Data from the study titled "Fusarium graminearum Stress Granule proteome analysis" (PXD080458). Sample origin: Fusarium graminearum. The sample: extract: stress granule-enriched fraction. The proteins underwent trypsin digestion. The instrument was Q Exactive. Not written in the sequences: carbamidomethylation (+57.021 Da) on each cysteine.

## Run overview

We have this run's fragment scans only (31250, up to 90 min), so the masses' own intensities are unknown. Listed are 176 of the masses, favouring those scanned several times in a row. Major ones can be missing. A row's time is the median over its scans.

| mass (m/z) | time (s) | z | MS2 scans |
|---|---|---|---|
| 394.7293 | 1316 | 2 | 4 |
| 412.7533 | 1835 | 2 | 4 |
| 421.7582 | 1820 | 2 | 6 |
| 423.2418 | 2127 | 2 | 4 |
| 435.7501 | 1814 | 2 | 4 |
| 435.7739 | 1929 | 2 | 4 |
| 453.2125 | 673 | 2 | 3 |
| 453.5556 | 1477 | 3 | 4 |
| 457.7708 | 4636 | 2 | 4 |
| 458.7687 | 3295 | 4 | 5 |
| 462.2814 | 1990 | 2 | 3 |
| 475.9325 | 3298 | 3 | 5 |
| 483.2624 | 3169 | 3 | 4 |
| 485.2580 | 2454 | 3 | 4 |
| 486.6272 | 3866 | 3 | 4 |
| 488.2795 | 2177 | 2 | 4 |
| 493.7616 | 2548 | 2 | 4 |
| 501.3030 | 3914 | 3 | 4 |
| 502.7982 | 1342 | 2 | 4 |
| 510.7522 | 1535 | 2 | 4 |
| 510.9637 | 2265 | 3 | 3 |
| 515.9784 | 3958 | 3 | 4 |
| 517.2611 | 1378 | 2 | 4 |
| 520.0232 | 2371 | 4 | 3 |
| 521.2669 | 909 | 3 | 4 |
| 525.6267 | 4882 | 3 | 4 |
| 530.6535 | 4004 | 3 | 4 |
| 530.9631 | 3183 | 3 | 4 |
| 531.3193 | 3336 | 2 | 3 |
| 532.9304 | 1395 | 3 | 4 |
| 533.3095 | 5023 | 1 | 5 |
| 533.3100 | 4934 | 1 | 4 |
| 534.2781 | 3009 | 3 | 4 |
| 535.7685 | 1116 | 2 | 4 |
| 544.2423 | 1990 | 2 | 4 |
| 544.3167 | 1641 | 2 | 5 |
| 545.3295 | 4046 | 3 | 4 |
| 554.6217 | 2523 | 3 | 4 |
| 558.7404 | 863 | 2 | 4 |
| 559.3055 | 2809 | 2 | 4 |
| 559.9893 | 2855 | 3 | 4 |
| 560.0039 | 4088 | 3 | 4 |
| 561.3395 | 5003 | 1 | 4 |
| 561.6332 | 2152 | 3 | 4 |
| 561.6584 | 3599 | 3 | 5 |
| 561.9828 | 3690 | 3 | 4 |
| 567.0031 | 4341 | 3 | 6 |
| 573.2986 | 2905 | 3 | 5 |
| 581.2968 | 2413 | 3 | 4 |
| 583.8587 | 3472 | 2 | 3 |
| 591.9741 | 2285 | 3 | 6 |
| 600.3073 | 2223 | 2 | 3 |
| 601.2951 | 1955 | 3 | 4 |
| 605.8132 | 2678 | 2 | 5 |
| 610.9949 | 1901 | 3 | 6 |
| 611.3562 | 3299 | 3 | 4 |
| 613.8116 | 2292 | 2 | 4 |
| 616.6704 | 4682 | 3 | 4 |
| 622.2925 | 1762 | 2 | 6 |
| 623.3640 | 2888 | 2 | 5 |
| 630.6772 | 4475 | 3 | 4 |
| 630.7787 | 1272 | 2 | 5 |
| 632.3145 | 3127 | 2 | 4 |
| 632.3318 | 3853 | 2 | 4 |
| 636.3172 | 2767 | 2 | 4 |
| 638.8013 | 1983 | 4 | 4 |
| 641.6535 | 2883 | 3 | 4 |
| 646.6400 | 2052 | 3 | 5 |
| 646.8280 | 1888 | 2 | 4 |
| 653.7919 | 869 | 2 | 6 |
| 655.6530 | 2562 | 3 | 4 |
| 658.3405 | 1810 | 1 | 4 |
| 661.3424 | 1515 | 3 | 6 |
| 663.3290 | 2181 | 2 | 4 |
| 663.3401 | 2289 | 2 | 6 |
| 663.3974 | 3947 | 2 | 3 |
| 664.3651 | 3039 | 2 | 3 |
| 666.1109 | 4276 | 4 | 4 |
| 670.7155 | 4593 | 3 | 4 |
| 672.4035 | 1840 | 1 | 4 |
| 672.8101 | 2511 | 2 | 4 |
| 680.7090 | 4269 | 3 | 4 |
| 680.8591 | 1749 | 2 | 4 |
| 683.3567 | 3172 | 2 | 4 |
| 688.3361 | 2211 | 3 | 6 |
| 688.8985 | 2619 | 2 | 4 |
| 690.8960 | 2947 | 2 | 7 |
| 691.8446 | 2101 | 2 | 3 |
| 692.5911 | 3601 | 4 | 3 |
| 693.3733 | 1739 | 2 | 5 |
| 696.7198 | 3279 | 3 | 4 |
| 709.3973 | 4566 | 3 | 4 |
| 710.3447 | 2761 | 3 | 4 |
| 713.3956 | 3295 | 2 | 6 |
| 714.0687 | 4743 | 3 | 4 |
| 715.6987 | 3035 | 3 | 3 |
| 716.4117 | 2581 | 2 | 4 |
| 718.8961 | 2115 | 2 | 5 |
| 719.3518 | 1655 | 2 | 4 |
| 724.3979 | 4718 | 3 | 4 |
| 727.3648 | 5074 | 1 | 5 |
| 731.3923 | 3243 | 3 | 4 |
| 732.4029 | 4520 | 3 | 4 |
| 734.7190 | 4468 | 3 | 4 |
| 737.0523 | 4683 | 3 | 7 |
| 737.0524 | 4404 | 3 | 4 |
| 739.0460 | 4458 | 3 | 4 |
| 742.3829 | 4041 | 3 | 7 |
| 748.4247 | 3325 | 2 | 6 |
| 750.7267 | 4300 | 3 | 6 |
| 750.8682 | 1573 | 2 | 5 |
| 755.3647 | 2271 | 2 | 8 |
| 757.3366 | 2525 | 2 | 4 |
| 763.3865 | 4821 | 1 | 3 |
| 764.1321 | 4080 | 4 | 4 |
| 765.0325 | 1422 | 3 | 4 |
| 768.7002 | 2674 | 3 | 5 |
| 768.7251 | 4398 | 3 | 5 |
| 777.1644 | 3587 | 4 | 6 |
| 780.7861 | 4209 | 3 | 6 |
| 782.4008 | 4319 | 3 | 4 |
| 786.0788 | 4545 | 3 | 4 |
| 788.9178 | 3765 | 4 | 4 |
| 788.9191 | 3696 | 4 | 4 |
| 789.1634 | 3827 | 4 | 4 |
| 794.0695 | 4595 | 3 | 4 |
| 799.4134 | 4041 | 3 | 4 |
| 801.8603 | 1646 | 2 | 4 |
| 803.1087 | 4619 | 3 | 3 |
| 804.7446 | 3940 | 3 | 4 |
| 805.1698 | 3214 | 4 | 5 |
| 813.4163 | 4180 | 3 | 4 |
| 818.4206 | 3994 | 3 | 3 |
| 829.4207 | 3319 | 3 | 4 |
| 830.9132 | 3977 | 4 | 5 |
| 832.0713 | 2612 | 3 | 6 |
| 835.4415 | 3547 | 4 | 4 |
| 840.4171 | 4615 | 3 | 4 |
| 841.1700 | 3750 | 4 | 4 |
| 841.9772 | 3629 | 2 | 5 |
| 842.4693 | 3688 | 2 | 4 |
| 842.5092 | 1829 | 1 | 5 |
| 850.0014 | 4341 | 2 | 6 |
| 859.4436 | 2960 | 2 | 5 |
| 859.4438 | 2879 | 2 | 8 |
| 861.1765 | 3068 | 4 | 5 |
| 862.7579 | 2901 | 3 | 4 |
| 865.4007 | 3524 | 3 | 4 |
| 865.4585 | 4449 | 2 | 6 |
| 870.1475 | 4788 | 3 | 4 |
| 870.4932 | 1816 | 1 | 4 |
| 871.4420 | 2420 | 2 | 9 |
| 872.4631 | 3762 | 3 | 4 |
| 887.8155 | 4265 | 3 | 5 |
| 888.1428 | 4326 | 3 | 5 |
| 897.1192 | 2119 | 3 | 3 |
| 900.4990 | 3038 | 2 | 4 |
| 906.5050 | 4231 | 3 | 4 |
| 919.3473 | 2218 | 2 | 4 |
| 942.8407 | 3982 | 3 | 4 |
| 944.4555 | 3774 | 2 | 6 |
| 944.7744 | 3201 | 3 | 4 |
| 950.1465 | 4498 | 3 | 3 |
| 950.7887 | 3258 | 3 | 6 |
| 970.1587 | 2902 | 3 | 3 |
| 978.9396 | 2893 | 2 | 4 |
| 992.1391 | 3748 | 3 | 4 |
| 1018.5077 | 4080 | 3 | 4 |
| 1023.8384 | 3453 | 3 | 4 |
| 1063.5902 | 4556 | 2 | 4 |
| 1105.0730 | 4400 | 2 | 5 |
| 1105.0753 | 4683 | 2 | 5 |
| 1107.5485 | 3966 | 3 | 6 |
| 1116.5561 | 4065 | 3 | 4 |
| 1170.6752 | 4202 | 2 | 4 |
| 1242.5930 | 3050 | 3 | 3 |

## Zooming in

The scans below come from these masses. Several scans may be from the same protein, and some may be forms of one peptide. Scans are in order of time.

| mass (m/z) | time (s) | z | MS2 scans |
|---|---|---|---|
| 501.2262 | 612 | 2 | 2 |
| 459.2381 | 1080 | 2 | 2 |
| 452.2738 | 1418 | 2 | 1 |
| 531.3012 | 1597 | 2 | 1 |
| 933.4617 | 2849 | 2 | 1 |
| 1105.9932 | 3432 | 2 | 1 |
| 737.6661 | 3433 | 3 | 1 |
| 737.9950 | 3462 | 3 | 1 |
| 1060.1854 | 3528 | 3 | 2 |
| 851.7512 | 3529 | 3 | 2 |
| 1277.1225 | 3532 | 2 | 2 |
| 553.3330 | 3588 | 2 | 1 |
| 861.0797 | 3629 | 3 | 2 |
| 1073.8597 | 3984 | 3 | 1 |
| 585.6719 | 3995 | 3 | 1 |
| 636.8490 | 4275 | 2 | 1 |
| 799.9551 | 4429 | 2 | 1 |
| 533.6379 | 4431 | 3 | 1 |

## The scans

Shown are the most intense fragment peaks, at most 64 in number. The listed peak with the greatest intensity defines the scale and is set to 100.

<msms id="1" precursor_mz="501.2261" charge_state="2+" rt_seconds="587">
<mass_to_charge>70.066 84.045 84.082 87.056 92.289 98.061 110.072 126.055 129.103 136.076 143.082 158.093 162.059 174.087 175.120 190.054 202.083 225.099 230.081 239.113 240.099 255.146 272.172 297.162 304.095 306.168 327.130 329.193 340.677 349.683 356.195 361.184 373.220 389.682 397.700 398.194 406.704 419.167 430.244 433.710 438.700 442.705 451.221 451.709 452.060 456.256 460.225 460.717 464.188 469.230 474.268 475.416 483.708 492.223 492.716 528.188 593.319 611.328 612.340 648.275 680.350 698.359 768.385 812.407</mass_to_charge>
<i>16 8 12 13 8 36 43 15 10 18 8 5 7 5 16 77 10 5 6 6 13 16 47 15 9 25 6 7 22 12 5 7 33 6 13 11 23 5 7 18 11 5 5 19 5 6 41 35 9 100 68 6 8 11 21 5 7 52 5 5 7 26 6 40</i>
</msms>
Plausible peptides: {"(ac)-M(ox)NSHTTPR": "99%"}
From: EF-hand domain-containing protein (FUG_LOCUS651, A0A2H3FLF8, Gibberella zeae)
Ions assigned: 70.07 -> immonium P, 87.06 -> immonium N, 110.07 -> immonium H, 158.09 -> y1-NH3, 162.06 -> a1, 174.09 -> int NS-CO, 175.12 -> y1, 190.05 -> b1, 202.08 -> int NS, 225.10 -> int SH, 239.11 -> int HT, 240.10 -> b2-CH4SO, 255.15 -> y2-NH3, 272.17 -> y2, 297.16 -> y5-H2O^2+, 304.10 -> b2, 306.17 -> y5^2+, 327.13 -> b3-CH4SO, 340.68 -> y6-H2O^2+, 349.68 -> y6^2+, 356.20 -> y3-NH3, 373.22 -> y3, 397.70 -> y7-H2O^2+, 398.19 -> y7-NH3^2+, 406.70 -> y7^2+, 456.26 -> y4-H2O, 464.19 -> b4-CH4SO, 469.23 -> prec-CH4SO^2+, 474.27 -> y4, 492.22 -> prec-H2O^2+, 492.72 -> prec-NH3^2+, 528.19 -> b4, 593.32 -> y5-H2O, 611.33 -> y5, 680.35 -> y6-H2O, 698.36 -> y6, 812.41 -> y7

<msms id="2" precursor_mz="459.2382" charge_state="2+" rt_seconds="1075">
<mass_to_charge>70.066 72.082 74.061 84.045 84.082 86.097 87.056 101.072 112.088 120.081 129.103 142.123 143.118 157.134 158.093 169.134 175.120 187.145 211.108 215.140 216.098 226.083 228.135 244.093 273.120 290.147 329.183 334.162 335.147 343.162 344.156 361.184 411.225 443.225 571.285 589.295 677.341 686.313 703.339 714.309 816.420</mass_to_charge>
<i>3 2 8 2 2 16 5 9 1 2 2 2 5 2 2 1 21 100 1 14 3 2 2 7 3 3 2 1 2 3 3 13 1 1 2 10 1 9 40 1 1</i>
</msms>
Plausible peptides: {"TLNEVADR": "99%"}
From: NADP-dependent oxidoreductase domain-containing protein (FUG_LOCUS562588, A0A2H3GPW0, Gibberella zeae)
Ions assigned: 72.08 -> immonium V, 74.06 -> a1, 84.05 -> immonium E-H2O, 86.10 -> immonium L/I, 87.06 -> immonium N, 112.09 -> immonium R-NH3, 158.09 -> y1-NH3, 175.12 -> y1, 187.15 -> a2, 215.14 -> b2, 216.10 -> int NE-CO, 226.08 -> int NE-H2O, 228.14 -> int LN, 244.09 -> int NE, 273.12 -> y2-NH3, 290.15 -> y2, 329.18 -> b3, 343.16 -> int NEV, 344.16 -> y3-NH3, 361.18 -> y3, 443.23 -> y4-NH3, 571.29 -> y5-H2O, 589.30 -> y5, 686.31 -> y6-NH3, 703.34 -> y6, 816.42 -> y7

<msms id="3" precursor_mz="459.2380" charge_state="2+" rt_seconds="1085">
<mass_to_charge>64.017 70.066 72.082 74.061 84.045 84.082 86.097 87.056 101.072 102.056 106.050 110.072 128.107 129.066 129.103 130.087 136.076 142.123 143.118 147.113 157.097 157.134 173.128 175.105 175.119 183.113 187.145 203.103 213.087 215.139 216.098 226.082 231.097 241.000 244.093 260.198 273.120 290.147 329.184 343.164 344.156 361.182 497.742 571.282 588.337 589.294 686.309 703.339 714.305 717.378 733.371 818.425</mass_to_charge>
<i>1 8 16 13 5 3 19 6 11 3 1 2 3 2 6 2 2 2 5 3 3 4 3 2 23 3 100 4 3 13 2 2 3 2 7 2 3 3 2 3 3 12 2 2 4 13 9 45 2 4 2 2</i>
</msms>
Same precursor as scan 2 and at about the same time. Recurring here: that scan's b2, b3, y1, y2, y3, y5 and y6.
Plausible peptides: {"TLNEVADR": "99%"}
From: NADP-dependent oxidoreductase domain-containing protein (FUG_LOCUS562588, A0A2H3GPW0, Gibberella zeae)
Ions assigned: 72.08 -> immonium V, 74.06 -> a1, 84.05 -> immonium E-H2O, 86.10 -> immonium L/I, 87.06 -> immonium N, 102.06 -> immonium E, 175.12 -> y1, 187.15 -> a2, 215.14 -> b2, 216.10 -> int NE-CO, 226.08 -> int NE-H2O, 244.09 -> int NE, 273.12 -> y2-NH3, 290.15 -> y2, 329.18 -> b3, 343.16 -> y6-H2O^2+, 344.16 -> y3-NH3, 361.18 -> y3, 571.28 -> y5-H2O, 589.29 -> y5, 686.31 -> y6-NH3, 703.34 -> y6

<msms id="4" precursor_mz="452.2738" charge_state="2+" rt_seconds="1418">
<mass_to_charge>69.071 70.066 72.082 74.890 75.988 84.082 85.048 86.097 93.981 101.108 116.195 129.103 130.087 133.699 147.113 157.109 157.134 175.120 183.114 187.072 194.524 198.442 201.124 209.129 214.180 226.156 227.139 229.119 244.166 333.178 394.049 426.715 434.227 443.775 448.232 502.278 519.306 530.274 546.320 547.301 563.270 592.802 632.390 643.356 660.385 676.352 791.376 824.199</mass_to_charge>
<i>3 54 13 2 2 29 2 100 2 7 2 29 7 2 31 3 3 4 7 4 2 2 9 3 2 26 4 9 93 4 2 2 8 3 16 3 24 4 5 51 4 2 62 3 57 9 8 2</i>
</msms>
Plausible peptides: {"RGYAVLPK": "99%"}
From: NADP-dependent oxidoreductase domain-containing protein (FUG_LOCUS562588, A0A2H3GPW0, Gibberella zeae)
Ions assigned: 70.07 -> immonium P, 72.08 -> immonium V, 84.08 -> immonium K-NH3, 86.10 -> immonium L/I, 101.11 -> immonium K, 129.10 -> y1-H2O, 130.09 -> y1-NH3, 147.11 -> y1, 226.16 -> y2-H2O, 227.14 -> y2-NH3, 244.17 -> y2, 448.23 -> b4, 519.31 -> a5, 530.27 -> b5-NH3, 547.30 -> b5, 632.39 -> a6, 643.36 -> b6-NH3, 660.39 -> b6
Likely interfering peptide: IDLETGEK/2 at m/z 452.73, with 229.12 -> b2, 333.18 -> y3, 434.23 -> y4, 563.27 -> y5, 676.35 -> y6, 791.38 -> y7

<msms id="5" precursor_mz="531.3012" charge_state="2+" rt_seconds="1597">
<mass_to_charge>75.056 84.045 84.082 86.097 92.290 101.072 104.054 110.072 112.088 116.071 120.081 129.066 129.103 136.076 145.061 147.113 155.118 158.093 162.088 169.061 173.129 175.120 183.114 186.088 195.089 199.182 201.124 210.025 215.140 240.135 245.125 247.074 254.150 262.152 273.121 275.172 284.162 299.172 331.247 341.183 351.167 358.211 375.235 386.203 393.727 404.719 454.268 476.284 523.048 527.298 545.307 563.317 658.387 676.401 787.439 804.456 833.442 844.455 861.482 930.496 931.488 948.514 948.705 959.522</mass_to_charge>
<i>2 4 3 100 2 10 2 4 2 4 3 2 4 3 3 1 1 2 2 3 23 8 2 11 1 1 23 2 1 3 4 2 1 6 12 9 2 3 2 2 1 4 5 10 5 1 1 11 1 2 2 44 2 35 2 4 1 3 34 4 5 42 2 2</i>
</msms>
Plausible peptides: {"ISGQLSTISR": "99%"}
From: GOLD domain-containing protein (FUG_LOCUS356079, A0A2H3FKF3, Gibberella zeae)
Ions assigned: 84.05 -> immonium Q-NH3, 86.10 -> immonium L/I, 101.07 -> immonium Q, 112.09 -> immonium R-NH3, 145.06 -> int SG, 158.09 -> y1-NH3, 173.13 -> a2, 175.12 -> y1, 183.11 -> b2-H2O, 186.09 -> int GQ, 201.12 -> b2, 215.14 -> int TI, 240.14 -> b3-H2O, 245.13 -> y2-NH3, 262.15 -> y2, 273.12 -> int SGQ, 299.17 -> int GQL, 358.21 -> y3-NH3, 375.24 -> y3, 386.20 -> b4, 393.73 -> y7-H2O^2+, 476.28 -> y4, 545.31 -> y5-H2O, 563.32 -> y5, 658.39 -> y6-H2O, 676.40 -> y6, 787.44 -> y7-NH3, 804.46 -> y7, 844.46 -> y8-NH3, 861.48 -> y8, 930.50 -> y9-H2O, 931.49 -> y9-NH3, 948.51 -> y9

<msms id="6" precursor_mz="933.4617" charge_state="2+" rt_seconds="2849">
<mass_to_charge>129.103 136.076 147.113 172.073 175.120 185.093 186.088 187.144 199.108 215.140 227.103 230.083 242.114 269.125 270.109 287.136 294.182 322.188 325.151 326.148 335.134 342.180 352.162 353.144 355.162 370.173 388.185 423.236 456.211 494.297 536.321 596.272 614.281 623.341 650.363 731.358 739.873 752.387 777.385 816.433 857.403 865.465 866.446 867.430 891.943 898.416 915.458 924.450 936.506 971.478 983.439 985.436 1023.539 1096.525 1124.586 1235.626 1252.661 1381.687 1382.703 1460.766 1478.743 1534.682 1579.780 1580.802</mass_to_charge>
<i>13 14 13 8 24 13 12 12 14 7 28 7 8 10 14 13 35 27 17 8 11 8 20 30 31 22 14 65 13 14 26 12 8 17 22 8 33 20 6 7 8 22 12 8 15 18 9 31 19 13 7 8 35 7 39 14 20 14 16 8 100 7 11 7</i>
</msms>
Plausible peptides: {"QGTTPEQTSALEESIFK": "99%"}
From: GOLD domain-containing protein (FUG_LOCUS356079, A0A2H3FKF3, Gibberella zeae)
Ions assigned: 129.10 -> y1-H2O, 147.11 -> y1, 186.09 -> b2, 199.11 -> int TP, 227.10 -> int PE, 269.13 -> b3-H2O, 270.11 -> b3-NH3, 287.14 -> b3, 294.18 -> y2, 355.16 -> int PEQ, 370.17 -> b4-H2O, 388.19 -> b4, 456.21 -> int TPEQ, 494.30 -> y4, 596.27 -> b6-H2O, 614.28 -> b6, 623.34 -> y5, 731.36 -> y13-NH3^2+, 739.87 -> y13^2+, 752.39 -> y6, 865.47 -> y7, 924.45 -> prec-H2O^2+, 936.51 -> y8, 983.44 -> b10-H2O, 1023.54 -> y9, 1096.53 -> b11-H2O, 1124.59 -> y10, 1235.63 -> y11-NH3, 1381.69 -> y12, 1478.74 -> y13, 1579.78 -> y14

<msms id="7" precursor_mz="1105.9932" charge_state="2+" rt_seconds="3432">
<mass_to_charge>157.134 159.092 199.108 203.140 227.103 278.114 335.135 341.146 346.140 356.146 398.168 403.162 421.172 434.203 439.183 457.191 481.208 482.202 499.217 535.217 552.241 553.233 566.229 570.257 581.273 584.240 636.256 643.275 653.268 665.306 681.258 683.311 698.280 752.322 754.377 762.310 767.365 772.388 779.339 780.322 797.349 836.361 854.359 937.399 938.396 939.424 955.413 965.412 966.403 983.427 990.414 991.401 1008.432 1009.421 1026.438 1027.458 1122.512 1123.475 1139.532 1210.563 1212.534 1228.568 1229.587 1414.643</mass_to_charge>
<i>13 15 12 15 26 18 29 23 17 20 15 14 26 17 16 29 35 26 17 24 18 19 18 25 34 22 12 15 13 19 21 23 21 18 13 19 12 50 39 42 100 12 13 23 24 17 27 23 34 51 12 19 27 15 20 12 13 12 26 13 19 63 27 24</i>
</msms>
Plausible peptides: {"DTFGYNVWPEETPENGTAIA": "90%"}
From: NADP-dependent oxidoreductase domain-containing protein (FUG_LOCUS562588, A0A2H3GPW0, Gibberella zeae)
Ions assigned: 159.09 -> immonium W, 199.11 -> int TP, 203.14 -> y2, 227.10 -> int PE, 278.11 -> int YN, 335.14 -> int GYN, 341.15 -> int PEN, 346.14 -> b3-H2O, 356.15 -> int PEE, 398.17 -> int PENG, 403.16 -> b4-H2O, 421.17 -> b4, 434.20 -> int GYNV, 457.19 -> int PEET, 482.20 -> int FGYN, 499.22 -> int PENGT, 566.23 -> b5-H2O, 570.26 -> int PENGTA, 584.24 -> b5, 681.26 -> b6-NH3, 698.28 -> b6, 754.38 -> y8-H2O, 772.39 -> y8, 779.34 -> b7-H2O, 780.32 -> b7-NH3, 797.35 -> b7, 965.41 -> b8-H2O, 966.40 -> b8-NH3, 983.43 -> b8, 1210.56 -> y12-H2O, 1228.57 -> y12, 1414.64 -> y13

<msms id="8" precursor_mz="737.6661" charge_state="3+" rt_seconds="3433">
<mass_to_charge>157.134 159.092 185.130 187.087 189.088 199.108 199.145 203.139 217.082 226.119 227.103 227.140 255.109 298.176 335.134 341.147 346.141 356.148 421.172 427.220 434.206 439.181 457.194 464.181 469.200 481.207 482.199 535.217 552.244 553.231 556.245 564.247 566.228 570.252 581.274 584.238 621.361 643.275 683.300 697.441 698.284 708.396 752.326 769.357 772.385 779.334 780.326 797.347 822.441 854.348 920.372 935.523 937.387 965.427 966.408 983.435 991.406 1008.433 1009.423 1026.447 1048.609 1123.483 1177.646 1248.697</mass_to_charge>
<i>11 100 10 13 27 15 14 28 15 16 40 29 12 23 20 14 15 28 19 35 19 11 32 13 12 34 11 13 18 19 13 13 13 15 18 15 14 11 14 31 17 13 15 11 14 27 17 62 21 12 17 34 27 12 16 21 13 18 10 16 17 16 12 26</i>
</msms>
The same neutral mass as scan 7, at another charge and at about the same time. The peaks in common include that scan's b4, b5, b6, b7, b8, y2 and y8.
Plausible peptides: {"DTFGYNVWPEETPENGTAIA": "90%"}
From: NADP-dependent oxidoreductase domain-containing protein (FUG_LOCUS562588, A0A2H3GPW0, Gibberella zeae)
Ions assigned: 159.09 -> immonium W, 185.13 -> y2-H2O, 189.09 -> a2, 203.14 -> y2, 217.08 -> b2, 335.13 -> int GYN, 341.15 -> int PEN, 346.14 -> b3-H2O, 356.15 -> int PEE, 421.17 -> b4, 434.21 -> int GYNV, 457.19 -> int PEET, 556.25 -> a5, 566.23 -> b5-H2O, 570.25 -> int PENGTA, 584.24 -> b5, 698.28 -> b6, 769.36 -> a7, 772.39 -> y8, 779.33 -> b7-H2O, 780.33 -> b7-NH3, 797.35 -> b7, 965.43 -> b8-H2O, 966.41 -> b8-NH3, 983.44 -> b8

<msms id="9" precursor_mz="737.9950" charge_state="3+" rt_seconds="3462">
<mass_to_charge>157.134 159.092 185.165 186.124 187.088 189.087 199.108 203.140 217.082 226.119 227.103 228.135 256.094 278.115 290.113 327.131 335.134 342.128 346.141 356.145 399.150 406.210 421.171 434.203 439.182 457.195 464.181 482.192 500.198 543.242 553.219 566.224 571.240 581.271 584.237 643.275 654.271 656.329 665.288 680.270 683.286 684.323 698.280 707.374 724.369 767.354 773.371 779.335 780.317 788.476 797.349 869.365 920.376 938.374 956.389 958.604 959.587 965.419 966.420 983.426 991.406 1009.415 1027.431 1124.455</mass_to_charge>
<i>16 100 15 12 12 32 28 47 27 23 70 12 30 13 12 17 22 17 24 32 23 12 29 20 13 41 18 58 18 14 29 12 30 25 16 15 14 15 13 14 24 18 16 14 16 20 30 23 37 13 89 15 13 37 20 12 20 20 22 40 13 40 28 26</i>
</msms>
Relative to scan 8, this peptide measures about 0.99 Da heavier. The peaks in common include scan 8's b2, b4, b5, b6, b7, b8 and y2. Shifted by that mass: scan 8's y8 to 773.37.
Plausible peptides: {"DTFGYNVWPEETPEN(deam)GTAIA": "90%"}
From: NADP-dependent oxidoreductase domain-containing protein (FUG_LOCUS562588, A0A2H3GPW0, Gibberella zeae)
Ions assigned: 159.09 -> immonium W, 189.09 -> a2, 203.14 -> y2, 217.08 -> b2, 335.13 -> int GYN, 342.13 -> int PEN(deam), 346.14 -> b3-H2O, 356.15 -> int PEE, 399.15 -> int PEN(deam)G, 421.17 -> b4, 434.20 -> int GYNV, 457.20 -> int PEET, 500.20 -> int PEN(deam)GT, 566.22 -> b5-H2O, 571.24 -> int PEN(deam)GTA, 584.24 -> b5, 680.27 -> b6-H2O, 683.29 -> int PEETPE, 698.28 -> b6, 773.37 -> y8, 779.34 -> b7-H2O, 780.32 -> b7-NH3, 797.35 -> b7, 965.42 -> b8-H2O, 966.42 -> b8-H2O M+1, 983.43 -> b8

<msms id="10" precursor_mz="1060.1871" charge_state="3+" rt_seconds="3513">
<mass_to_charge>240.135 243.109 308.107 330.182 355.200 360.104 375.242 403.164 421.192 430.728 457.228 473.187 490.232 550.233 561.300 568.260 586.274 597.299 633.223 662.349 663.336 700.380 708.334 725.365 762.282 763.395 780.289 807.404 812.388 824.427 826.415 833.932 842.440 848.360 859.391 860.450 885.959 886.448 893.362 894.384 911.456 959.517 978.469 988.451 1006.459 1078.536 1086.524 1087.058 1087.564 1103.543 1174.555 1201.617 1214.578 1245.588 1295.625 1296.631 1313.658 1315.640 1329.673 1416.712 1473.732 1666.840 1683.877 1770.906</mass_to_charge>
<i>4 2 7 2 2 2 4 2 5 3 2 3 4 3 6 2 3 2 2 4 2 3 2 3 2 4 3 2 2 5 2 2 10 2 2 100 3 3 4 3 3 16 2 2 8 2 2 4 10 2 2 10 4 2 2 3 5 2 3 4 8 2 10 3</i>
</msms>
Plausible peptides: {"FCLEN(deam)DILPAAYSPLGSQNQVPTTGETVR": "98%"}
From: NADP-dependent oxidoreductase domain-containing protein (FUG_LOCUS562588, A0A2H3GPW0, Gibberella zeae)
Ions assigned: 240.14 -> int PAA, 243.11 -> int QN, 308.11 -> b2, 355.20 -> int SPLG, 360.10 -> int EN(deam)D, 403.16 -> int CLE, 421.19 -> b3, 430.73 -> y8^2+, 457.23 -> int N(deam)DIL, 473.19 -> int LEN(deam)D, 490.23 -> int PAAYS, 550.23 -> b4, 561.30 -> y5, 597.30 -> int PLGSQN, 662.35 -> y6, 762.28 -> b6-H2O, 763.40 -> y7, 780.29 -> b6, 833.93 -> y16-NH3^2+, 842.44 -> y16^2+, 860.45 -> y8, 885.96 -> y17^2+, 959.52 -> y9, 978.47 -> a8, 988.45 -> b8-H2O, 1006.46 -> b8, 1078.54 -> y21-NH3^2+, 1087.06 -> y21^2+, 1174.56 -> b10, 1201.62 -> y11, 1245.59 -> b11, 1329.67 -> y12, 1416.71 -> y13, 1473.73 -> y14, 1666.84 -> y16-NH3, 1683.88 -> y16, 1770.91 -> y17

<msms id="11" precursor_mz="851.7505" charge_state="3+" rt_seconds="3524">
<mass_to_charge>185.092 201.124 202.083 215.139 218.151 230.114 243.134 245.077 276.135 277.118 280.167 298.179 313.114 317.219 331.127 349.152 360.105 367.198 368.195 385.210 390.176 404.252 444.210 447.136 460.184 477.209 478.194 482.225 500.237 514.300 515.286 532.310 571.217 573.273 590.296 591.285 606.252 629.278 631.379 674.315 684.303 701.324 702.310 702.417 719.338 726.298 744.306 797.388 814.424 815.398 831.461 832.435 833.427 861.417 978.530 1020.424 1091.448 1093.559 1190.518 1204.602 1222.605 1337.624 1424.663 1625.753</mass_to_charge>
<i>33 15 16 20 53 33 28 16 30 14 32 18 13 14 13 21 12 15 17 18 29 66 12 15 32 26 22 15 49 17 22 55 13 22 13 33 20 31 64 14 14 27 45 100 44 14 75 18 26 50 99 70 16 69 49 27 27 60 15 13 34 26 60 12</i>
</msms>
Plausible peptides: {"IESNFQIPSLSDEDFEAVQSVAK": "99%"}
From: NADP-dependent oxidoreductase domain-containing protein (FUG_LOCUS562588, A0A2H3GPW0, Gibberella zeae)
Ions assigned: 185.09 -> int PS, 201.12 -> y2-NH3, 202.08 -> int SN, 215.14 -> a2, 218.15 -> y2, 243.13 -> b2, 245.08 -> int DE, 276.14 -> int FQ, 277.12 -> int FE, 280.17 -> int IPS-H2O, 298.18 -> int IPS, 313.11 -> int ESN-H2O, 317.22 -> y3, 331.13 -> int ESN, 349.15 -> int SNF, 360.11 -> int DED, 385.21 -> int PSLS, 390.18 -> int NFQ, 404.25 -> y4, 444.21 -> b4, 447.14 -> int SDED, 477.21 -> int SNFQ, 478.19 -> int ESNF, 500.24 -> int PSLSD, 514.30 -> y5-H2O, 515.29 -> y5-NH3, 532.31 -> y5, 573.27 -> b5-H2O, 591.29 -> b5, 629.28 -> int PSLSDE, 631.38 -> y6, 701.32 -> b6-H2O, 702.31 -> b6-NH3, 702.42 -> y7, 719.34 -> b6, 815.40 -> b7-NH3, 831.46 -> y8, 861.42 -> y16^2+, 978.53 -> y9, 1093.56 -> y10, 1222.61 -> y11, 1337.62 -> y12, 1424.66 -> y13

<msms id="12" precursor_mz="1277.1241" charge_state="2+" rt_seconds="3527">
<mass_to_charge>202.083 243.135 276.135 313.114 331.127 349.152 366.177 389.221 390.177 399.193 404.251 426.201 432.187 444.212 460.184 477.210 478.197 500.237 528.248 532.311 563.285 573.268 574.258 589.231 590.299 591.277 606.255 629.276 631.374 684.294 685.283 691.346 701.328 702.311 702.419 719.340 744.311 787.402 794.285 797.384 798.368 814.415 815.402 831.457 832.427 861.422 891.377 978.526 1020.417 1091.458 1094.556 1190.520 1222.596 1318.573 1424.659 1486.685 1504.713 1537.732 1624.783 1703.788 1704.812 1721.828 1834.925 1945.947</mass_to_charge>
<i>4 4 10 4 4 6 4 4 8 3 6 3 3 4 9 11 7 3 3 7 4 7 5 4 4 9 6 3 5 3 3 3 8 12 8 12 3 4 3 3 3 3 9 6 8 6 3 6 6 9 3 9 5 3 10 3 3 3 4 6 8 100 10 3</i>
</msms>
The same neutral mass as scan 11, in a different charge state and at about the same time. The peaks in common include scan 11's y5, y6, y7, y8, y9, y11, y13 and y16^2+.
Plausible peptides: {"IESNFQIPSLSDEDFEAVQSVAK": "99%"}
From: NADP-dependent oxidoreductase domain-containing protein (FUG_LOCUS562588, A0A2H3GPW0, Gibberella zeae)
Ions assigned: 202.08 -> int SN, 243.14 -> b2, 276.14 -> int FQ, 313.11 -> int ESN-H2O, 331.13 -> int ESN, 349.15 -> int SNF, 389.22 -> int FQI, 390.18 -> int NFQ, 404.25 -> y4, 426.20 -> b4-H2O, 444.21 -> b4, 477.21 -> int SNFQ, 478.20 -> int ESNF, 500.24 -> int PSLSD, 532.31 -> y5, 563.29 -> a5, 573.27 -> b5-H2O, 574.26 -> b5-NH3, 591.28 -> b5, 629.28 -> int PSLSDE, 631.37 -> y6, 691.35 -> a6, 701.33 -> b6-H2O, 702.31 -> b6-NH3, 702.42 -> y7, 719.34 -> b6, 814.42 -> b7-H2O, 815.40 -> b7-NH3, 831.46 -> y8, 832.43 -> b7, 861.42 -> y16^2+, 978.53 -> y9, 1222.60 -> y11, 1424.66 -> y13, 1537.73 -> y14, 1624.78 -> y15, 1703.79 -> y16-H2O, 1704.81 -> y16-NH3, 1721.83 -> y16, 1834.93 -> y17, 1945.95 -> y18-NH3

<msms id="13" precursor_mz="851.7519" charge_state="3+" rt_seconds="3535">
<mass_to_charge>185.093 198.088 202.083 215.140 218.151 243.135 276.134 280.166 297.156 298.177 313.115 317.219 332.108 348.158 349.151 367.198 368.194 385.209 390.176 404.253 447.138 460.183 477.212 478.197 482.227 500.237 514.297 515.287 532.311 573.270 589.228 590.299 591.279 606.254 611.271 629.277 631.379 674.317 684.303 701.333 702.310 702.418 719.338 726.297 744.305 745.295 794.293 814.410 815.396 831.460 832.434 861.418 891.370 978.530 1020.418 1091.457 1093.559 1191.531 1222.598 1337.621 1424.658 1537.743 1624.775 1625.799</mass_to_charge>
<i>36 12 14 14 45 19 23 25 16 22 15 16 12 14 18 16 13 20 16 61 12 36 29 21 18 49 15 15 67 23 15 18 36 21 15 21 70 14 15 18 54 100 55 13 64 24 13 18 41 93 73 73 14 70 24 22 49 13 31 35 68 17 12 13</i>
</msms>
The same neutral mass as scan 12, at another charge and at about the same time. Shared peaks include that scan's y7, y8, y9, y11, y13, y14, y15 and y16^2+.
Plausible peptides: {"IESNFQIPSLSDEDFEAVQSVAK": "99%"}
From: NADP-dependent oxidoreductase domain-containing protein (FUG_LOCUS562588, A0A2H3GPW0, Gibberella zeae)
Ions assigned: 185.09 -> int PS, 202.08 -> int SN, 215.14 -> a2, 218.15 -> y2, 243.14 -> b2, 276.13 -> int FQ, 280.17 -> int IPS-H2O, 298.18 -> int IPS, 317.22 -> y3, 332.11 -> int SDE, 348.16 -> int FEA, 349.15 -> int SNF, 385.21 -> int PSLS, 390.18 -> int NFQ, 404.25 -> y4, 447.14 -> int SDED, 477.21 -> int SNFQ, 478.20 -> int ESNF, 500.24 -> int PSLSD, 514.30 -> y5-H2O, 515.29 -> y5-NH3, 532.31 -> y5, 573.27 -> b5-H2O, 591.28 -> b5, 629.28 -> int PSLSDE, 631.38 -> y6, 701.33 -> b6-H2O, 702.31 -> b6-NH3, 702.42 -> y7, 719.34 -> b6, 814.41 -> b7-H2O, 815.40 -> b7-NH3, 831.46 -> y8, 861.42 -> y16^2+, 978.53 -> y9, 1093.56 -> y10, 1222.60 -> y11, 1337.62 -> y12, 1424.66 -> y13, 1537.74 -> y14, 1624.78 -> y15

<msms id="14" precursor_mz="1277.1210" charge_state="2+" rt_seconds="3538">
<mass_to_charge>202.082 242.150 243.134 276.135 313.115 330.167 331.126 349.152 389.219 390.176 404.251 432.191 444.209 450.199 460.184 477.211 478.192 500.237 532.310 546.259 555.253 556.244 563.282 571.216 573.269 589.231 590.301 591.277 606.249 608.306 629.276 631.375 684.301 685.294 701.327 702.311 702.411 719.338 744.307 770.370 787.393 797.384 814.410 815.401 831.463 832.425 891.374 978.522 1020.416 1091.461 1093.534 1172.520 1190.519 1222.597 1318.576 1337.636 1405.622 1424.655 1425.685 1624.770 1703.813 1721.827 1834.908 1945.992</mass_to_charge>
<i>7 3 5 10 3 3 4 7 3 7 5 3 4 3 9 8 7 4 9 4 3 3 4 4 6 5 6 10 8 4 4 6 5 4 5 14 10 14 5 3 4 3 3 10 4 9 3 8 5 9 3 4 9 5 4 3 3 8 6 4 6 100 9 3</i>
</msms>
The same neutral mass as scan 11, at another charge and at about the same time. Shared peaks include that scan's y5, y6, y7, y8, y9, y11, y12 and y13.
Plausible peptides: {"IESNFQIPSLSDEDFEAVQSVAK": "99%"}
From: NADP-dependent oxidoreductase domain-containing protein (FUG_LOCUS562588, A0A2H3GPW0, Gibberella zeae)
Ions assigned: 202.08 -> int SN, 242.15 -> int QI, 243.13 -> b2, 276.14 -> int FQ, 313.12 -> int ESN-H2O, 330.17 -> b3, 331.13 -> int ESN, 349.15 -> int SNF, 389.22 -> int FQI, 390.18 -> int NFQ, 404.25 -> y4, 444.21 -> b4, 477.21 -> int SNFQ, 478.19 -> int ESNF, 500.24 -> int PSLSD, 532.31 -> y5, 563.28 -> a5, 573.27 -> b5-H2O, 591.28 -> b5, 629.28 -> int PSLSDE, 631.38 -> y6, 701.33 -> b6-H2O, 702.31 -> b6-NH3, 702.41 -> y7, 719.34 -> b6, 814.41 -> b7-H2O, 815.40 -> b7-NH3, 831.46 -> y8, 832.43 -> b7, 978.52 -> y9, 1222.60 -> y11, 1337.64 -> y12, 1424.66 -> y13, 1624.77 -> y15, 1703.81 -> y16-H2O, 1721.83 -> y16, 1834.91 -> y17

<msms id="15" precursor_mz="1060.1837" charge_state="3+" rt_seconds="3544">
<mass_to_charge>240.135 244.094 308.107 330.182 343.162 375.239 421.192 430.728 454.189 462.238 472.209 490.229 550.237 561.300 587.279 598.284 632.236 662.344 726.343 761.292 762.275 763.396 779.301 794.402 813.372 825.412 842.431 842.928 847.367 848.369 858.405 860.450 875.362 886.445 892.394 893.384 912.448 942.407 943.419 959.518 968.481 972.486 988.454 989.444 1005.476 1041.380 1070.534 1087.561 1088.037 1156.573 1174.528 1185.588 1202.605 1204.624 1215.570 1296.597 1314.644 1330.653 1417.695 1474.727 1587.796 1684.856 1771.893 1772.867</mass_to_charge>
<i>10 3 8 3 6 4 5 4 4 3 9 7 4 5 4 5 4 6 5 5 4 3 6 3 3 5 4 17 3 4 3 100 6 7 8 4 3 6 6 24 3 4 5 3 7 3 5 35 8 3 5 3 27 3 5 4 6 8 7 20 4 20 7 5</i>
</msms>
Same precursor as scan 10. A modification may sit on another residue here, which would move the fragments between the two sites. The peaks in common include scan 10's b3, b4, y5, y6, y7, y8, y8^2+ and y9.
Plausible peptides: {"FCLENDILPAAYSPLGSQN(deam)QVPTTGETVR": "70%", "FCLENDILPAAYSPLGSQNQ(deam)VPTTGETVR": "25%"}
Too few site-determining ions to place the modification firmly.
From: NADP-dependent oxidoreductase domain-containing protein (FUG_LOCUS562588, A0A2H3GPW0, Gibberella zeae)
Ions assigned (first sequence): 240.14 -> int PAA, 244.09 -> int EN, 308.11 -> b2, 343.16 -> int NDI, 375.24 -> y3, 421.19 -> b3, 430.73 -> y8^2+, 472.21 -> int LEND, 490.23 -> int PAAYS, 550.24 -> b4, 561.30 -> y5, 598.28 -> int PLGSQN(deam), 662.34 -> y6, 761.29 -> b6-H2O, 762.28 -> b6-NH3, 763.40 -> y7, 779.30 -> b6, 794.40 -> y15^2+, 842.43 -> y8-H2O, 842.93 -> y16^2+, 860.45 -> y8, 875.36 -> b7-NH3, 886.45 -> y17^2+, 892.39 -> b7, 959.52 -> y9, 988.45 -> b8-NH3, 1005.48 -> b8, 1070.53 -> y10-NH3, 1087.56 -> y10, 1185.59 -> y11-NH3, 1202.61 -> y11, 1330.65 -> y12, 1417.70 -> y13, 1474.73 -> y14, 1587.80 -> y15, 1684.86 -> y16, 1771.89 -> y17

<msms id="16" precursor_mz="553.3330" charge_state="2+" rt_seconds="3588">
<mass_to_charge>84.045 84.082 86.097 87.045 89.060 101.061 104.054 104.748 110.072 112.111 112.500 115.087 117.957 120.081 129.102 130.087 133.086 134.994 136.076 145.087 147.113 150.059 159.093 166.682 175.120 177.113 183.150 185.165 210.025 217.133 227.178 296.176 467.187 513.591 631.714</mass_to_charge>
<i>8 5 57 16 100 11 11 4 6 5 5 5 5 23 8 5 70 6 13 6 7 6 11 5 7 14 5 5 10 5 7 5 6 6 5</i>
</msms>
Plausible peptides: unknown

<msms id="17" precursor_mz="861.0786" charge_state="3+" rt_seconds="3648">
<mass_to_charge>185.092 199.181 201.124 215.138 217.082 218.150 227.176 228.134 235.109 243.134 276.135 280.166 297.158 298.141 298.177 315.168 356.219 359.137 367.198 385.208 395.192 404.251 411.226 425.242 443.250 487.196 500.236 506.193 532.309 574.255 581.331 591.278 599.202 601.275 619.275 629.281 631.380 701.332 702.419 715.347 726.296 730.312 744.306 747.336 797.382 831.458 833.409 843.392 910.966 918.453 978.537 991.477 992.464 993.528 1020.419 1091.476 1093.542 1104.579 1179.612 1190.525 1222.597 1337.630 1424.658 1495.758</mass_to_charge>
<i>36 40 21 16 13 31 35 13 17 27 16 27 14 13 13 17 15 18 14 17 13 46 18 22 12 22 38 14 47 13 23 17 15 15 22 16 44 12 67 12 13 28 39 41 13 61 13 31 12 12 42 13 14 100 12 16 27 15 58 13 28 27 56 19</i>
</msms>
Relative to scan 13, this peptide measures about 27.98 Da heavier. The peaks in common include scan 13's y5, y6, y7, y8, y9, y11, y12 and y13.
Plausible peptides: {"IES(fo)NFQIPSLSDEDFEAVQSVAK": "75%", "another sequence or form": "25%"}
From: NADP-dependent oxidoreductase domain-containing protein (FUG_LOCUS562588, A0A2H3GPW0, Gibberella zeae), if the peptide is right
Ions assigned: 185.09 -> int PS, 201.12 -> y2-NH3, 215.14 -> a2, 218.15 -> y2, 228.13 -> int VQ, 243.13 -> b2, 276.14 -> int FQ, 280.17 -> int IPS-H2O, 297.16 -> int VQS-H2O, 298.18 -> int IPS, 315.17 -> int VQS, 385.21 -> int PSLS, 404.25 -> y4, 500.24 -> int PSLSD, 506.19 -> int ES(fo)NF, 532.31 -> y5, 591.28 -> a5, 619.28 -> b5, 629.28 -> int PSLSDE, 631.38 -> y6, 702.42 -> y7, 730.31 -> b6-NH3, 747.34 -> b6, 831.46 -> y8, 843.39 -> b7-NH3, 978.54 -> y9, 1222.60 -> y11, 1337.63 -> y12, 1424.66 -> y13

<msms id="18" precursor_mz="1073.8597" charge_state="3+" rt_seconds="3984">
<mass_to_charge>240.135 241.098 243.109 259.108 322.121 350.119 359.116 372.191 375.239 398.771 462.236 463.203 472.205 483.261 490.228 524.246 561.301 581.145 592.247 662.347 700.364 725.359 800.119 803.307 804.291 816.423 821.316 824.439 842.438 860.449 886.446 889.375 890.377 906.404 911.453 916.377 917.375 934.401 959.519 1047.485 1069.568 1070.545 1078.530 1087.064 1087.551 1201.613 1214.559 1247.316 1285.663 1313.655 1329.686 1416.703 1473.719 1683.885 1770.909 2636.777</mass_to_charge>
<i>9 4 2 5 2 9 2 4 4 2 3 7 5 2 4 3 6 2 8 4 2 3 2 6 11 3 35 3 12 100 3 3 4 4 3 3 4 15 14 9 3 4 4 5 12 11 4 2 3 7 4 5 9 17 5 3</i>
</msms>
Relative to scan 10, this peptide measures about 41.02 Da heavier. Recurring here: that scan's y11, y12, y13, y14, y16, y16^2+, y17 and y21^2+. Shifted by that mass: scan 10's b6 to 821.32, b8 to 1047.49.
Plausible peptides: {"(ac)-FCLENDILPAAYSPLGSQNQVPTTGETVR": "85%", "another sequence or form": "15%"}
From: NADP-dependent oxidoreductase domain-containing protein (FUG_LOCUS562588, A0A2H3GPW0, Gibberella zeae)
Ions assigned: 240.14 -> int PAA, 243.11 -> int QN, 322.12 -> a2, 350.12 -> b2, 375.24 -> y3, 463.20 -> b3, 472.21 -> int LEND, 483.26 -> int PLGSQ, 490.23 -> int PAAYS, 561.30 -> y5, 592.25 -> b4, 662.35 -> y6, 803.31 -> b6-H2O, 804.29 -> b6-NH3, 821.32 -> b6, 842.44 -> y16^2+, 860.45 -> y8, 906.40 -> a7, 916.38 -> b7-H2O, 917.38 -> b7-NH3, 934.40 -> b7, 959.52 -> y9, 1047.49 -> b8, 1069.57 -> y10-H2O, 1070.55 -> y10-NH3, 1078.53 -> y21-NH3^2+, 1087.06 -> y21^2+, 1201.61 -> y11, 1329.69 -> y12, 1416.70 -> y13, 1473.72 -> y14, 1683.89 -> y16, 1770.91 -> y17

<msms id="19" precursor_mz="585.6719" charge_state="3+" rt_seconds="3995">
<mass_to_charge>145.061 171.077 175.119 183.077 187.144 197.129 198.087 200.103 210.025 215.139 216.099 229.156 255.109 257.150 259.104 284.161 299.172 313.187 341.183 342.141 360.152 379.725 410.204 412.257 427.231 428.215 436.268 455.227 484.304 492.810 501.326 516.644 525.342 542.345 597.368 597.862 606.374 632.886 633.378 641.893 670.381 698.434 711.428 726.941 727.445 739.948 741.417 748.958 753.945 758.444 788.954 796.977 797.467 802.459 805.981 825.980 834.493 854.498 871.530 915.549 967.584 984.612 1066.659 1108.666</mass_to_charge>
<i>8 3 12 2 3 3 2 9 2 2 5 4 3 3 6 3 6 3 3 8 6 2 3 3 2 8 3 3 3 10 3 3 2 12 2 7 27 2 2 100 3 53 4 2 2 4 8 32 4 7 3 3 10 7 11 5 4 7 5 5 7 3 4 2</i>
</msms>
Plausible peptides: {"SGNTLAQVLIAWGLRR": "99%"}
From: NADP-dependent oxidoreductase domain-containing protein (FUG_LOCUS562588, A0A2H3GPW0, Gibberella zeae)
Ions assigned: 145.06 -> b2, 175.12 -> y1, 187.14 -> int TL-CO, 197.13 -> int TL-H2O, 198.09 -> int NT-H2O, 200.10 -> int AQ, 215.14 -> int TL, 216.10 -> int NT, 259.10 -> b3, 299.17 -> int AQV, 313.19 -> int LAQ, 342.14 -> b4-H2O, 360.15 -> b4, 379.73 -> y6^2+, 412.26 -> int LAQV, 436.27 -> y7^2+, 455.23 -> b5-H2O, 484.30 -> y4-NH3, 492.81 -> y8^2+, 501.33 -> y4, 542.35 -> y9^2+, 597.86 -> y10-NH3^2+, 606.37 -> y10^2+, 633.38 -> y11-NH3^2+, 641.89 -> y11^2+, 670.38 -> y5-NH3, 698.43 -> y12^2+, 739.95 -> y13-H2O^2+, 741.42 -> y6-NH3, 748.96 -> y13^2+, 758.44 -> y6, 796.98 -> y14-H2O^2+, 797.47 -> y14-NH3^2+, 805.98 -> y14^2+, 825.98 -> y15-NH3^2+, 834.49 -> y15^2+, 854.50 -> y7-NH3, 871.53 -> y7, 967.58 -> y8-NH3, 984.61 -> y8, 1066.66 -> y9-NH3

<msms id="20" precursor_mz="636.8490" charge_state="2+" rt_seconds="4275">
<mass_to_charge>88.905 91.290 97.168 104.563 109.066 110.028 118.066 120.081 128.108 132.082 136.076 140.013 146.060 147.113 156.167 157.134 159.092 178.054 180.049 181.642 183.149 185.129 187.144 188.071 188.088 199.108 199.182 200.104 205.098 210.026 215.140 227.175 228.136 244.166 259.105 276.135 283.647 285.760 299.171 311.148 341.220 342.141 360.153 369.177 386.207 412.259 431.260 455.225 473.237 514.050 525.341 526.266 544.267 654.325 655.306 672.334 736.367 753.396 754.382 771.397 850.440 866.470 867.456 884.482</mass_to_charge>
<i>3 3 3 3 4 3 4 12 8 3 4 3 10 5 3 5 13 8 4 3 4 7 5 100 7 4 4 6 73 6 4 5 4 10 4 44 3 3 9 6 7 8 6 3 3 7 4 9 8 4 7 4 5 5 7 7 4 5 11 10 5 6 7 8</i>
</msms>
Against scan 19, this peptide measures about 482.31 Da lighter. Recurring here: scan 19's b3 and b4. Moved by the same mass: that scan's y6 to 276.14 (y2 here).
Plausible peptides: {"SGNTLAQVLIAW": "99%"}
From: NADP-dependent oxidoreductase domain-containing protein (FUG_LOCUS562588, A0A2H3GPW0, Gibberella zeae)
Ions assigned: 157.13 -> int LA-CO, 159.09 -> immonium W, 185.13 -> int LA, 187.14 -> int TL-CO, 199.18 -> int LI-CO, 200.10 -> int AQ, 205.10 -> y1, 215.14 -> int TL, 227.18 -> int LI, 228.14 -> int QV, 259.11 -> b3, 276.14 -> y2, 299.17 -> int AQV, 341.22 -> int QVL, 342.14 -> b4-H2O, 360.15 -> b4, 386.21 -> int GNTL, 412.26 -> int LAQV, 455.23 -> b5-H2O, 473.24 -> b5, 526.27 -> b6-H2O, 654.33 -> b7-H2O, 655.31 -> b7-NH3, 672.33 -> b7, 753.40 -> b8-H2O, 754.38 -> b8-NH3, 771.40 -> b8, 866.47 -> b9-H2O, 867.46 -> b9-NH3, 884.48 -> b9

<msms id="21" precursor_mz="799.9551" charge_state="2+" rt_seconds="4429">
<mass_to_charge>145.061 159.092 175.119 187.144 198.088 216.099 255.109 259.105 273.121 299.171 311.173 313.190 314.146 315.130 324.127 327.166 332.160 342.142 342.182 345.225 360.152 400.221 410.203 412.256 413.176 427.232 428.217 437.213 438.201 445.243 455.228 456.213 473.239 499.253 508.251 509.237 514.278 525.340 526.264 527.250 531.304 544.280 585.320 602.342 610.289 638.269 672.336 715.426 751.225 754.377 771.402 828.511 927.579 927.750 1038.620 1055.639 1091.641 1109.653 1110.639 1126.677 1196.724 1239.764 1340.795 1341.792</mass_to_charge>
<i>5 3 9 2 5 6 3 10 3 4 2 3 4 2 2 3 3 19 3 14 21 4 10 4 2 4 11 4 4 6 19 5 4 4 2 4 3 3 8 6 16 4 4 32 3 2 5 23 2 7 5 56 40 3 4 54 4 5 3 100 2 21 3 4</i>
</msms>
Relative to scan 19, this peptide measures about 156.10 Da lighter. Recurring here: that scan's b2, b3, b4 and y1. Moved by the same mass: that scan's y4 to 345.23 (y3 here), y6 to 602.34 (y5 here), y7 to 715.43 (y6 here), y8 to 828.51 (y7 here).
Plausible peptides: {"SGNTLAQVLIAWGLR": "99%"}
From: NADP-dependent oxidoreductase domain-containing protein (FUG_LOCUS562588, A0A2H3GPW0, Gibberella zeae)
Ions assigned: 145.06 -> b2, 159.09 -> immonium W, 175.12 -> y1, 198.09 -> int NT-H2O, 216.10 -> int NT, 255.11 -> int GNT-H2O, 259.11 -> b3, 273.12 -> int GNT, 299.17 -> int AQV, 313.19 -> int LAQ, 332.16 -> a4, 342.14 -> b4-H2O, 345.23 -> y3, 360.15 -> b4, 400.22 -> int NTLA, 412.26 -> int LAQV, 445.24 -> a5, 455.23 -> b5-H2O, 456.21 -> b5-NH3, 473.24 -> b5, 514.28 -> y4-NH3, 526.26 -> b6-H2O, 527.25 -> b6-NH3, 531.30 -> y4, 585.32 -> y5-NH3, 602.34 -> y5, 672.34 -> b7, 715.43 -> y6, 754.38 -> b8-NH3, 771.40 -> b8, 828.51 -> y7, 927.58 -> y8, 1038.62 -> y9-NH3, 1055.64 -> y9, 1109.65 -> y10-NH3, 1126.68 -> y10, 1239.76 -> y11

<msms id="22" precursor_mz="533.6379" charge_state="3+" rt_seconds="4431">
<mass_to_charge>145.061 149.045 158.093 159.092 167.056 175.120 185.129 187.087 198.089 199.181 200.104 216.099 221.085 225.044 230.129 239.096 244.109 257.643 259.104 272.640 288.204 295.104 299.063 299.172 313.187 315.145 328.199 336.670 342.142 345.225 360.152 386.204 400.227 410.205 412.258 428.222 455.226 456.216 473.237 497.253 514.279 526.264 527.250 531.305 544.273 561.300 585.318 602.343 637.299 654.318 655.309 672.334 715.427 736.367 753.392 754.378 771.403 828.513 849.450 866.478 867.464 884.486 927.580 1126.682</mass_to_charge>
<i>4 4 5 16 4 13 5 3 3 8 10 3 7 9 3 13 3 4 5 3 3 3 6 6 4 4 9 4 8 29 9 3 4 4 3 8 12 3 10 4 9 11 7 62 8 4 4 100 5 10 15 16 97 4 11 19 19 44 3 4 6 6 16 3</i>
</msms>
The same neutral mass as scan 21, in a different charge state and at about the same time. The peaks in common include scan 21's y1, y3, y4, y5, y6, y7, y8 and y10.
Plausible peptides: {"SGNTLAQVLIAWGLR": "99%"}
From: NADP-dependent oxidoreductase domain-containing protein (FUG_LOCUS562588, A0A2H3GPW0, Gibberella zeae)
Ions assigned: 145.06 -> b2, 158.09 -> y1-NH3, 159.09 -> immonium W, 175.12 -> y1, 185.13 -> int LA, 198.09 -> int NT-H2O, 200.10 -> int AQ, 216.10 -> int NT, 244.11 -> int WG, 257.64 -> y4-NH3^2+, 259.10 -> b3, 288.20 -> y2, 299.17 -> int AQV, 313.19 -> int LAQ, 315.15 -> int AWG, 328.20 -> y3-NH3, 342.14 -> b4-H2O, 345.23 -> y3, 360.15 -> b4, 386.20 -> int GNTL, 412.26 -> int LAQV, 455.23 -> b5-H2O, 473.24 -> b5, 514.28 -> y4-NH3, 526.26 -> b6-H2O, 527.25 -> b6-NH3, 531.31 -> y4, 544.27 -> b6, 585.32 -> y5-NH3, 602.34 -> y5, 654.32 -> b7-H2O, 655.31 -> b7-NH3, 672.33 -> b7, 715.43 -> y6, 753.39 -> b8-H2O, 754.38 -> b8-NH3, 771.40 -> b8, 828.51 -> y7, 866.48 -> b9-H2O, 867.46 -> b9-NH3, 884.49 -> b9, 927.58 -> y8, 1126.68 -> y10

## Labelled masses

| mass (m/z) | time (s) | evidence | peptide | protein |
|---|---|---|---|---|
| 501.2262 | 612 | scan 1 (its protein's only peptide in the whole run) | (ac)-M(ox)NSHTTPR | EF-hand domain-containing protein (A0A2H3FLF8) (rests on one peptide) |
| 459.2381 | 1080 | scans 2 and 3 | TLNEVADR | NADP-dependent oxidoreductase domain-containing protein (A0A2H3GPW0) |
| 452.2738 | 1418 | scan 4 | RGYAVLPK | NADP-dependent oxidoreductase domain-containing protein (A0A2H3GPW0) |
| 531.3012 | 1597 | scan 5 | ISGQLSTISR | GOLD domain-containing protein (A0A2H3FKF3) |
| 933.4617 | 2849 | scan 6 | QGTTPEQTSALEESIFK | GOLD domain-containing protein (A0A2H3FKF3) |
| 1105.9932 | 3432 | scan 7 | DTFGYNVWPEETPENGTAIA | NADP-dependent oxidoreductase domain-containing protein (A0A2H3GPW0) |
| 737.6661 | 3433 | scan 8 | DTFGYNVWPEETPENGTAIA | NADP-dependent oxidoreductase domain-containing protein (A0A2H3GPW0) |
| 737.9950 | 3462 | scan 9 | DTFGYNVWPEETPEN(deam)GTAIA | NADP-dependent oxidoreductase domain-containing protein (A0A2H3GPW0) |
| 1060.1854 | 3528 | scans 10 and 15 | FCLEN(deam)DILPAAYSPLGSQNQVPTTGETVR | NADP-dependent oxidoreductase domain-containing protein (A0A2H3GPW0) |
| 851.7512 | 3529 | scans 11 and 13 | IESNFQIPSLSDEDFEAVQSVAK | NADP-dependent oxidoreductase domain-containing protein (A0A2H3GPW0) |
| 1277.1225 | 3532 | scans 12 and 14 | IESNFQIPSLSDEDFEAVQSVAK | NADP-dependent oxidoreductase domain-containing protein (A0A2H3GPW0) |
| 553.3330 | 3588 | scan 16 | not assigned | - |
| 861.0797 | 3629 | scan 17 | IES(fo)NFQIPSLSDEDFEAVQSVAK (uncertain) | NADP-dependent oxidoreductase domain-containing protein (A0A2H3GPW0), if the peptide is right |
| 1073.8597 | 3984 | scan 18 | (ac)-FCLENDILPAAYSPLGSQNQVPTTGETVR | NADP-dependent oxidoreductase domain-containing protein (A0A2H3GPW0) |
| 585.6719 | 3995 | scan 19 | SGNTLAQVLIAWGLRR | NADP-dependent oxidoreductase domain-containing protein (A0A2H3GPW0) |
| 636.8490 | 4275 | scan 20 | SGNTLAQVLIAW | NADP-dependent oxidoreductase domain-containing protein (A0A2H3GPW0) |
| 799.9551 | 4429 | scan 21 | SGNTLAQVLIAWGLR | NADP-dependent oxidoreductase domain-containing protein (A0A2H3GPW0) |
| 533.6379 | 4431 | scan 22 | SGNTLAQVLIAWGLR | NADP-dependent oxidoreductase domain-containing protein (A0A2H3GPW0) |

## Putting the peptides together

- Scans 2, 3, 4, 7, 8, 9, 10, 11, 12, 13, 14, 15, 18, 19, 20, 21 and 22: 8 peptides of NADP-dependent oxidoreductase domain-containing protein (FUG_LOCUS562588, A0A2H3GPW0, Gibberella zeae). These scans cover residues 208-236, 240-270, 277-299 and 310-329 of its 329 residues. Scan 17 may belong here too.
- Scans 5 and 6: 2 peptides of GOLD domain-containing protein (FUG_LOCUS356079, A0A2H3FKF3, Gibberella zeae). These scans cover residues 127-153 of its 210 residues.